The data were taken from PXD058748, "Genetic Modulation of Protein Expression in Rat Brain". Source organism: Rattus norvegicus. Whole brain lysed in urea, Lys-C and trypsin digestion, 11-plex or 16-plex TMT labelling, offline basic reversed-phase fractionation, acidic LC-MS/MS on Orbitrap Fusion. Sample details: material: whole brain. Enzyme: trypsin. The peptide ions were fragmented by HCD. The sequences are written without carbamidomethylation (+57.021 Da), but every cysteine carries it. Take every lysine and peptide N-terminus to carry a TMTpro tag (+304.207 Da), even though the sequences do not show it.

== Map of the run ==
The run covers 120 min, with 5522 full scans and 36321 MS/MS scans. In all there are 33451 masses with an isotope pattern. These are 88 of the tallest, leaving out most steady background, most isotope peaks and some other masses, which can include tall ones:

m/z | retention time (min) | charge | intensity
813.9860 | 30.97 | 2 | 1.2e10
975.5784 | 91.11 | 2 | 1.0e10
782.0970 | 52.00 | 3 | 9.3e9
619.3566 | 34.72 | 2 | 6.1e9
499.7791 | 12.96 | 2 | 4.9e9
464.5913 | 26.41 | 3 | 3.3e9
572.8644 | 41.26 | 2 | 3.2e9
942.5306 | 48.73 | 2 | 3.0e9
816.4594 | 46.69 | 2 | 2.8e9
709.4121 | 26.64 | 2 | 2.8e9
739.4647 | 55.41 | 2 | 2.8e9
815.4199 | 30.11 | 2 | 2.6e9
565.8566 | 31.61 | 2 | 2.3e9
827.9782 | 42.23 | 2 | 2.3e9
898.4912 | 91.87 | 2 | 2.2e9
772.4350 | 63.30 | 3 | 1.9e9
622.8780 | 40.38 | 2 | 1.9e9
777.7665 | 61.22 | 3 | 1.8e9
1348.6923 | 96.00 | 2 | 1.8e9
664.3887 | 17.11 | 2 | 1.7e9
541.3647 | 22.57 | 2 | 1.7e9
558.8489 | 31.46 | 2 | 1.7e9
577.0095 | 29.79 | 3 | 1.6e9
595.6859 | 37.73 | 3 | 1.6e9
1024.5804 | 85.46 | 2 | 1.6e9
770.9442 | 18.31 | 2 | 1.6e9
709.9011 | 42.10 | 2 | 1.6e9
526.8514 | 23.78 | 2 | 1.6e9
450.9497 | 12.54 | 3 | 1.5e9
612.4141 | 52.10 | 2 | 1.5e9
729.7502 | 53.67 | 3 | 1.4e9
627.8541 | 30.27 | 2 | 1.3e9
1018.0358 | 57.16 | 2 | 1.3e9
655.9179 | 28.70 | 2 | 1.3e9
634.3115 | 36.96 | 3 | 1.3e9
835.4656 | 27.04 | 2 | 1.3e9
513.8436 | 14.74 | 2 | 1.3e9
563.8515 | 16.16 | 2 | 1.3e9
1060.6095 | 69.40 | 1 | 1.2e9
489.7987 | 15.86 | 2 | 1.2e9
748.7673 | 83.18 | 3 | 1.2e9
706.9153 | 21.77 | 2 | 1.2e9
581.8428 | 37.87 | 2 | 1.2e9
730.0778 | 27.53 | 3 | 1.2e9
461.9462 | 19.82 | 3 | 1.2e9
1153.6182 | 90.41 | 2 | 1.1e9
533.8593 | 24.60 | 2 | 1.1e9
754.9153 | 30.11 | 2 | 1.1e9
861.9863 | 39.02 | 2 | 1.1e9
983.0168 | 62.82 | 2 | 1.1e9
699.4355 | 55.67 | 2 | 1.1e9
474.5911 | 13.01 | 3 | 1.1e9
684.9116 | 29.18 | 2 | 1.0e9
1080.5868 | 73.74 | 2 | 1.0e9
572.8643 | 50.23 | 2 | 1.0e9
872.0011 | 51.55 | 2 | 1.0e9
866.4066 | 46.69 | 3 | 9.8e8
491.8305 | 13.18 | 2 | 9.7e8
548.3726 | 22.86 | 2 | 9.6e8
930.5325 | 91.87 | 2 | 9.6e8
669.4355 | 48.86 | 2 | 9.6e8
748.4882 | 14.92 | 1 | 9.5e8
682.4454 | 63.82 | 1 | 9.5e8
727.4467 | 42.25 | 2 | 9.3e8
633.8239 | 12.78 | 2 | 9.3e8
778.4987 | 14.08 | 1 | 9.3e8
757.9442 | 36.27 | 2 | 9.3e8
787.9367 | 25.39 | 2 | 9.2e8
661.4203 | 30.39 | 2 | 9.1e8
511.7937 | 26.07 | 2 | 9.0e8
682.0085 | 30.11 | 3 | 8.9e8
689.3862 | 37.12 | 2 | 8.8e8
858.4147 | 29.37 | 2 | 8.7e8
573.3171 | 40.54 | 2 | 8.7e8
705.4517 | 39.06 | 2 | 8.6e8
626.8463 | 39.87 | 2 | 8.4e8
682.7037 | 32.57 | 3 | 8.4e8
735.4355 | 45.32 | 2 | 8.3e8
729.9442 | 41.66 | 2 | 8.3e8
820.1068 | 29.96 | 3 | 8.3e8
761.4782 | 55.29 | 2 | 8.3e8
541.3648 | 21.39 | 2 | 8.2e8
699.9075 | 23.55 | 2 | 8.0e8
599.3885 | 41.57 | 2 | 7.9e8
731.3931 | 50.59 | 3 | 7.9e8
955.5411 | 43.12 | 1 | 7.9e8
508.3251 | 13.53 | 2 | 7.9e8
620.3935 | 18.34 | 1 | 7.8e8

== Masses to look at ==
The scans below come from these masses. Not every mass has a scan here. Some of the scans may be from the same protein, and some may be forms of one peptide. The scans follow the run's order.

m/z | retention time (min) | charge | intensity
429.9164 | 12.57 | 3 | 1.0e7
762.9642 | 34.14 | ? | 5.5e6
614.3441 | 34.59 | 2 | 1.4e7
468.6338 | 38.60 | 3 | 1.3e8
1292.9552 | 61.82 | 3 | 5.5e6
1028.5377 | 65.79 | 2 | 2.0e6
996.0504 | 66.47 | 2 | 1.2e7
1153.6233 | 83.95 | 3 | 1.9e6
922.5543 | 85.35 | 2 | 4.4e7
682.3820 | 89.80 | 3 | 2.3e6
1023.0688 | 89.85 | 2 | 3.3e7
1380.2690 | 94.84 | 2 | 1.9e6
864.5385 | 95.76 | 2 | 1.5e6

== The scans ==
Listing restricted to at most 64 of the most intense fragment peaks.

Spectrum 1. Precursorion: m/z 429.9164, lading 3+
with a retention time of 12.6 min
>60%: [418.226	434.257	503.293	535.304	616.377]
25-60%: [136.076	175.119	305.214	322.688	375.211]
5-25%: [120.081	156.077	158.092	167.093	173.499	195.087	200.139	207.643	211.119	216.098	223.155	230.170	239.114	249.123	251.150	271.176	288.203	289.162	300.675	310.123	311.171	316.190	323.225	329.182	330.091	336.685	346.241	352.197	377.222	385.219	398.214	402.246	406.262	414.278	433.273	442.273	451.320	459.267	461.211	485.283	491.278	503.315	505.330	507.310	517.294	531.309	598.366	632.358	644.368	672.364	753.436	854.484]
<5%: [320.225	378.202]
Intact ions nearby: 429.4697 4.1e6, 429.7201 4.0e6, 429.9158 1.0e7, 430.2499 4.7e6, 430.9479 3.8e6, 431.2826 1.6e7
Interpreted peaks:
434.26,b1
503.29,y4
535.30,b2
616.38,y5
175.12,y1
305.21,cleaved tag
216.10,TN internal
517.29,b2-18
507.31,a2
271.18,y2-17
158.09,y1-17
239.11,TH internal
406.26,a1
402.25,y3
753.44,y6
251.15,HL internal
329.18,LTN internal
385.22,y3-17
288.20,y2
223.16,HL-28 internal
598.37,y5-18
854.48,y7
377.22,y6^2
336.69,b3^2
211.12,TH-28 internal
672.36,b3
644.37,a3
311.17,LTN-18 internal
485.28,y4-18
352.20,THL internal
Candidate sequences: {"ETHLTNLR": "99%"}

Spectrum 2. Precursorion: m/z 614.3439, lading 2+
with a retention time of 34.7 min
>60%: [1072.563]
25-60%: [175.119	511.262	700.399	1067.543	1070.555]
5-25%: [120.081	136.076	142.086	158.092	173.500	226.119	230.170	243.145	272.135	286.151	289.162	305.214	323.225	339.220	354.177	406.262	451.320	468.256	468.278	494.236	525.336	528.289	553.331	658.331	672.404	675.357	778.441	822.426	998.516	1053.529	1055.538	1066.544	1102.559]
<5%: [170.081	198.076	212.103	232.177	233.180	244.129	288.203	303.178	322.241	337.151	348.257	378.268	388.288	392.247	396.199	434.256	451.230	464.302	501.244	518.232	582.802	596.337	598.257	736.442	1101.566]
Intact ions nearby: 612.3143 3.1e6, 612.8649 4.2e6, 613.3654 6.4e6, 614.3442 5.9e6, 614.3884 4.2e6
Interpreted peaks:
700.40,b3
175.12,y1
511.26,y4-17
553.33,b2
528.29,y4
354.18,PQQ internal
305.21,cleaved tag
406.26,b1
286.15,y2-17
672.40,a3
120.08,immonium F
675.36,y5
658.33,y5-17
822.43,y6
158.09,y1-17
525.34,a2
303.18,y2
378.27,a1
501.24,FPQQ internal
Candidate sequences: {"TFFPQQR": "95%"}

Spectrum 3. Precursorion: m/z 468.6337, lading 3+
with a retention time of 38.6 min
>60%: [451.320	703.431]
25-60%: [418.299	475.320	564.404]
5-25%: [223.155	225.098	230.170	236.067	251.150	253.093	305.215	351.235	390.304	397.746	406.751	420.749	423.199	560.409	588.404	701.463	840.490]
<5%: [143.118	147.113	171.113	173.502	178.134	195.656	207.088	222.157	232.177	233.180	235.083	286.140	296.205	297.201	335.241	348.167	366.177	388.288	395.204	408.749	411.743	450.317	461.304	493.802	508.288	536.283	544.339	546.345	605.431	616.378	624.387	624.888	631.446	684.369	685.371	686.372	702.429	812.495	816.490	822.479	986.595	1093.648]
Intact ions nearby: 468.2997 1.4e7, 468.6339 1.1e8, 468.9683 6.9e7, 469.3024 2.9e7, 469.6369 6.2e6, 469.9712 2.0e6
Interpreted peaks:
451.32,y1
703.43,b4
564.40,y2
418.30,b1
420.75,b5^2
305.22,cleaved tag
223.16,HL-28 internal
351.24,y3^2
390.30,a1
840.49,b5
251.15,HL internal
423.20,DLGH internal
701.46,y3
812.50,a5
411.74,b5-18^2
493.80,y6^2
143.12,LG-28 internal
171.11,LG internal
286.14,DLG internal
822.48,b5-18
986.60,y6
Candidate sequences: {"LDLGHLK": "35%", "LDIGHLK": "5%", "something unlisted": "60%"}
Leucine and isoleucine cannot be told apart here.

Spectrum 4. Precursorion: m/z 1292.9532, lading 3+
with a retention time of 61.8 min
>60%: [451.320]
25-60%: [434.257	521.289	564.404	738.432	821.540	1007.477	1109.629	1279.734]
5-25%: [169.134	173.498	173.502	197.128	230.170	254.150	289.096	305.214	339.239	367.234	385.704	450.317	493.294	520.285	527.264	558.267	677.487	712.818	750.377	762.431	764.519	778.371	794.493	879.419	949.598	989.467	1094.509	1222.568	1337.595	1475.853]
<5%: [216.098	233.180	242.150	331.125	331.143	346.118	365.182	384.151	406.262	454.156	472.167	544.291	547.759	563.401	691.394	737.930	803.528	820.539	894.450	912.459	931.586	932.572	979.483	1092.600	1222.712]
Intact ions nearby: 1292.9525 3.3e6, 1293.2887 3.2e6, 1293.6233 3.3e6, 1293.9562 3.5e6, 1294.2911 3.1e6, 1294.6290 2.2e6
Interpreted peaks:
451.32,y1
564.40,y2
821.54,y5
521.29,b2
738.43,y11^2
1007.48,b6
434.26,b1
1109.63,y7
1279.73,y9
677.49,y3
1475.85,y11
778.37,b4
764.52,y4
254.15,PVG internal
879.42,b5
169.13,PV-28 internal
949.60,y6
1094.51,b7
1337.60,b9
305.21,cleaved tag
527.26,PVGLC internal
367.23,PVGL internal
1222.57,b8
289.10,CQ internal
197.13,PV internal
493.29,a2
989.47,b6-18
750.38,a4
979.48,a6
932.57,y6-17
406.26,a1
331.13,SQD internal
1222.71,y8
331.14,GLC internal
242.15,LQ internal
931.59,y6-18
1092.60,y7-17
216.10,QS internal
346.12,CQG internal
803.53,y5-18
Candidate sequences: {"ESPCTQSQDSCSLQASDSEPVGLCQGSLIK": "99%"}

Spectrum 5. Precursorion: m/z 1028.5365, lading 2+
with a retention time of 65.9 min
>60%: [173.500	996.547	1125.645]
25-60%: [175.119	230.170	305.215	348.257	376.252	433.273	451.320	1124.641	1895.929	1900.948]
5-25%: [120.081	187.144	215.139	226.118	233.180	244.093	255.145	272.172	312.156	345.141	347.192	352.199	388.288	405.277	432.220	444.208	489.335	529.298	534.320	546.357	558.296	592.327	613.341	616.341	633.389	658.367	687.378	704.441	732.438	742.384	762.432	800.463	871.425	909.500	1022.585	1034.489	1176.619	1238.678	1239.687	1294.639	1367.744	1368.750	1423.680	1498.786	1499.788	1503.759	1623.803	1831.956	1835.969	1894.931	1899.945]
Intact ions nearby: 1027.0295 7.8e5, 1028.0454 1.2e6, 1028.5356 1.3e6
Interpreted peaks:
305.22,cleaved tag
433.27,b1
175.12,y1
255.15,y2-17
613.34,y6
1034.49,y9
534.32,b2
742.38,y7
762.43,b4
1022.59,b6
633.39,b3
272.17,y2
909.50,b5
1623.80,y14
1294.64,y11
120.08,immonium F
1423.68,y12
405.28,a1
871.43,y8
Candidate sequences: {"QTVEFLYEENGGIPR": "99%"}

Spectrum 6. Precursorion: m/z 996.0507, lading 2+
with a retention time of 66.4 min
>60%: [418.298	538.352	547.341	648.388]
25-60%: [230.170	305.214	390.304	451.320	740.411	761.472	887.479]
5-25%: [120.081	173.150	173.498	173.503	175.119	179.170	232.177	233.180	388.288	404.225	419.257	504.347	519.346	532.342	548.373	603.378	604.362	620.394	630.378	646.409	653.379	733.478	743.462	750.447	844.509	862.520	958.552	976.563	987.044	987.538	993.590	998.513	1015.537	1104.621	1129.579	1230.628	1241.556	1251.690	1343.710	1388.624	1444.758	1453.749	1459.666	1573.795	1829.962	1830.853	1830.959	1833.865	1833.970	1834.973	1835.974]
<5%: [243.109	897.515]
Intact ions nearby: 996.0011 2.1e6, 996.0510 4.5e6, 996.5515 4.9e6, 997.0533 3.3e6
Interpreted peaks:
538.35,y2
547.34,b2
418.30,b1
648.39,b3
305.21,cleaved tag
761.47,b4
451.32,y1
740.41,y4
390.30,a1
887.48,y5
862.52,b5
1104.62,b7
1230.63,y8
653.38,y3
976.56,b6
987.54,p-17^2
1129.58,y7
733.48,a4
1453.75,b10
1015.54,y6
630.38,b3-18
743.46,b4-18
519.35,a2
987.04,p-18^2
1444.76,y10
844.51,b5-18
1251.69,b8
620.39,a3
1343.71,y9
958.55,b6-18
998.51,y6-17
1573.80,y11
120.08,immonium F
243.11,NQ internal
Candidate sequences: {"LETLTNQFSDSK": "99%"}
Another precursor seems to contribute: NIAFFSTNCVEGTAR, charge 2, m/z 996.00; its peaks: y1 175.12, y4 404.23, b2 532.34, b3 603.38, b4 750.45, b5 897.52, y11 1241.56, y12 1388.62, y13 1459.67

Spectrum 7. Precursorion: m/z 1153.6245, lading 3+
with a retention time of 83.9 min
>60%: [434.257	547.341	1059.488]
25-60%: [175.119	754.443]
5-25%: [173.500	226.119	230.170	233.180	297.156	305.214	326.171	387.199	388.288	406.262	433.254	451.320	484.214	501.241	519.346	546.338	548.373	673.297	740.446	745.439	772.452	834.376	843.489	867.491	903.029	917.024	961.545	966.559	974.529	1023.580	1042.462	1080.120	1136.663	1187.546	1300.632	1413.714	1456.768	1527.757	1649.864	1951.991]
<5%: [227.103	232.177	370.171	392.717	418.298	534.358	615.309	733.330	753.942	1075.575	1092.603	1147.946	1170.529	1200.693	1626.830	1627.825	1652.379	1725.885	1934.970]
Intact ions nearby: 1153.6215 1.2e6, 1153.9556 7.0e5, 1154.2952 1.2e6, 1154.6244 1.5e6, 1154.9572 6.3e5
Interpreted peaks:
434.26,b1
547.34,b2
1059.49,y9
754.44,b8^2
175.12,y1
305.21,cleaved tag
519.35,a2
1023.58,b13^2
917.02,b11^2
1951.99,y17
867.49,b10^2
1300.63,y11
1187.55,y10
961.55,PQAMTK internal
1456.77,y23^2
966.56,b12^2
843.49,b5
406.26,a1
226.12,PQ internal
1527.76,y13
387.20,y3
1080.12,b14^2
772.45,b4
1136.66,b15^2
745.44,b8-18^2
974.53,b6
501.24,y4
297.16,PQA internal
673.30,PQTTMN internal
1042.46,y9-17
1413.71,y12
326.17,PEV internal
484.21,y4-17
834.38,y7
733.33,y6
1627.83,y14 isotope
1626.83,y14
1200.69,b16^2
1075.58,b7
1147.95,p-17^3
534.36,TK internal
227.10,PE internal
1170.53,y10-17
1934.97,y17-17
1725.89,y15
370.17,y3-17
Candidate sequences: {"EIPQAMTKPEVVNILQPQTTMNPDR": "99%"}

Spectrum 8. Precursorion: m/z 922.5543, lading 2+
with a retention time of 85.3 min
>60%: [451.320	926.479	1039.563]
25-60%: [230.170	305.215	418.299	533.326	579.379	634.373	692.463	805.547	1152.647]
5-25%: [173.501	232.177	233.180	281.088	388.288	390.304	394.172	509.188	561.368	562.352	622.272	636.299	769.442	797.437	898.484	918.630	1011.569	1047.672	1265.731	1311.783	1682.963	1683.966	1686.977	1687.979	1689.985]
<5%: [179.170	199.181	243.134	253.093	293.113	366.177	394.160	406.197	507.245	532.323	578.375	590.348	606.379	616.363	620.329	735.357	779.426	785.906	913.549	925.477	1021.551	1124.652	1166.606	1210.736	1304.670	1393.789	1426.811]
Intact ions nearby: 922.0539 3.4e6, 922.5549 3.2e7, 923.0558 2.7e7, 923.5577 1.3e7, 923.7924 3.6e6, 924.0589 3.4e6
Interpreted peaks:
926.48,b5
1039.56,b6
451.32,y1
1152.65,b7
579.38,y2
533.33,b2
692.46,y3
418.30,b1
305.22,cleaved tag
805.55,y4
634.37,b3
797.44,b4
1265.73,b8
390.30,a1
562.35,y2-17
918.63,y5
898.48,a5
1011.57,a6
769.44,a4
1047.67,y6
509.19,DTYE internal
561.37,y2-18
1311.78,y8
606.38,a3
779.43,b4-18
1393.79,b9
1124.65,a7
293.11,YE internal
1210.74,y7
913.55,p-18^2
507.25,TYEI internal
1021.55,b6-18
1426.81,y9
394.16,TYE internal
406.20,YEI internal
616.36,b3-18
243.13,EI internal
Candidate sequences: {"LDTYEILIQK": "99%"}

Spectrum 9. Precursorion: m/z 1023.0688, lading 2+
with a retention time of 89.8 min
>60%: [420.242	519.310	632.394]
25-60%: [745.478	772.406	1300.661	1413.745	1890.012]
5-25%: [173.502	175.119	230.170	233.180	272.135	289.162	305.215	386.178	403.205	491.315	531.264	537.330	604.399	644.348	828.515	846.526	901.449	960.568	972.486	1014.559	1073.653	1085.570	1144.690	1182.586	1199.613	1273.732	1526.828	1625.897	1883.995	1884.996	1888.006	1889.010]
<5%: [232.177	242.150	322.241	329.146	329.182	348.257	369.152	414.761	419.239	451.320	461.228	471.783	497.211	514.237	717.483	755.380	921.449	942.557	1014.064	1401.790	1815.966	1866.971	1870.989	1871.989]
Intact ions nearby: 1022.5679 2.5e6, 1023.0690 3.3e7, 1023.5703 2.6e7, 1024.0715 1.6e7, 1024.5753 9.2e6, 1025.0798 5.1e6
Interpreted peaks:
420.24,b1
519.31,b2
632.39,b3
1413.75,y12
1300.66,y11
745.48,b4
772.41,y6
1625.90,y14
1526.83,y13
1199.61,y10
972.49,y8
175.12,y1
491.32,a2
1014.56,p-17^2
960.57,b6
1085.57,y9
531.26,y4
1073.65,b7
604.40,a3
846.53,b5
305.22,cleaved tag
644.35,y5
901.45,y7
386.18,y3-17
403.21,y3
1144.69,b8
272.14,y2-17
289.16,y2
1182.59,y10-17
828.52,b5-18
1273.73,b9
755.38,y6-17
942.56,b6-18
514.24,y4-17
1014.06,p-18^2
329.18,LTN internal
1401.79,b10
329.15,AEQ internal
717.48,a4
242.15,QL internal
Candidate sequences: {"DVILTNLAEQLQNNR": "99%"}

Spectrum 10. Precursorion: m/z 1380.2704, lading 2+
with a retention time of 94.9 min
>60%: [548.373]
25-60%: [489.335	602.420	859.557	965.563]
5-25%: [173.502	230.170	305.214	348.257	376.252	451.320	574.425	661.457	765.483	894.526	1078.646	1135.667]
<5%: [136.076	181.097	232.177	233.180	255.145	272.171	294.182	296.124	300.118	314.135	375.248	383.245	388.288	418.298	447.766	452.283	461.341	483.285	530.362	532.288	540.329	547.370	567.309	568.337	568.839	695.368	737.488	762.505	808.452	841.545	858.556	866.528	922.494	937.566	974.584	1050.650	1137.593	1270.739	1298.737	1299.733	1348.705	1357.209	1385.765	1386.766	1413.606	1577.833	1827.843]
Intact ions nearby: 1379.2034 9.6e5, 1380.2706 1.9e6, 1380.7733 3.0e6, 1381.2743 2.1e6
Interpreted peaks:
548.37,y2
859.56,y5
602.42,b3
489.34,b2
965.56,b6
376.25,b1
894.53,b5
765.48,b4
451.32,y1
661.46,y3
1078.65,b7
305.21,cleaved tag
348.26,a1
1135.67,b8
574.43,a3
737.49,a4
136.08,immonium Y
461.34,a2
974.58,y6
866.53,a5
296.12,DPT-18 internal
762.51,y4
1050.65,a7
1270.74,a9
937.57,a6
841.55,y5-18
1298.74,b9
530.36,y2-18
1386.77,b10 isotope
314.14,DPT internal
1385.77,b10
Candidate sequences: {"ALLYEAIGYSETAVDPTLPK": "99%"}

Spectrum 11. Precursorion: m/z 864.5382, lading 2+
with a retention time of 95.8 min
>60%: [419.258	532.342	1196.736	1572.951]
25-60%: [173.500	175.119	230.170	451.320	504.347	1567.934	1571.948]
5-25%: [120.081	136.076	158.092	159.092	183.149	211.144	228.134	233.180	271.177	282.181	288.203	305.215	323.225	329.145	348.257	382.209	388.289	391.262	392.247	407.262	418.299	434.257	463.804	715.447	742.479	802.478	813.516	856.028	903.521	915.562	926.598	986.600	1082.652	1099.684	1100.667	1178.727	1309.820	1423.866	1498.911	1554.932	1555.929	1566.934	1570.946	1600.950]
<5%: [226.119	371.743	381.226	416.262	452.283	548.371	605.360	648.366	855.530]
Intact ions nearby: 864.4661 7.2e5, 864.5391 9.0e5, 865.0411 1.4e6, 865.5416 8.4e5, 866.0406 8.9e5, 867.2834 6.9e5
Interpreted peaks:
1196.74,y11
419.26,b1
532.34,b2
504.35,a2
175.12,y1
305.22,cleaved tag
1309.82,y12
813.52,b5
986.60,y9
915.56,y8
802.48,y7
856.03,p-17^2
183.15,LP-28 internal
742.48,b4
391.26,a1
282.18,PLA internal
211.14,LP internal
926.60,b6
1082.65,b8-18
715.45,y6
271.18,y2-17
158.09,y1-17
288.20,y2
1099.68,y10
1178.73,y11-18
228.13,VQ internal
1100.67,b8
416.26,y3
855.53,p-18^2
Candidate sequences: {"NLPLALSSLVQLR": "99%"}

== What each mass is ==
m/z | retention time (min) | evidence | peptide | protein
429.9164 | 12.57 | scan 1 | ETHLTNLR | Erc1
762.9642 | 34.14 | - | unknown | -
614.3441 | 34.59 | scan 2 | TFFPQQR | Arhgef33
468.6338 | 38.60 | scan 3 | LDLGHLK (only a guess) | Vps13a, if the peptide is right
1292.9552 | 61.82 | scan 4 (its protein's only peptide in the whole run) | ESPCTQSQDSCSLQASDSEPVGLCQGSLIK | Fetub (rests on one peptide)
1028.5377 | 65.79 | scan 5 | QTVEFLYEENGGIPR | Hectd4
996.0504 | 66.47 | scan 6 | LETLTNQFSDSK | Erc1
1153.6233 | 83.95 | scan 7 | EIPQAMTKPEVVNILQPQTTMNPDR | Nova2
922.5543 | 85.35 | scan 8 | LDTYEILIQK | Tfrc
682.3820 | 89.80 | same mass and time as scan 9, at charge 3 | DVILTNLAEQLQNNR | Hectd4
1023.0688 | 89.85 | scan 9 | DVILTNLAEQLQNNR | Hectd4
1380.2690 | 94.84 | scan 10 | ALLYEAIGYSETAVDPTLPK | Vps13a
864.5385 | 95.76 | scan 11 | NLPLALSSLVQLR | Alg2

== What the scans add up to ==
- Scans 1 and 6: 2 peptides of ELKS/Rab6-interacting/CAST family member 1 (Erc1, Q811U3). These scans cover residues 461-472 and 838-845 of its 948 residues.
- Scans 5 and 9: 2 peptides of HECT domain E3 ubiquitin protein ligase 4 (Hectd4, A0A8I5ZZM0). These scans cover residues 893-907 and 2807-2821 of its 4506 residues.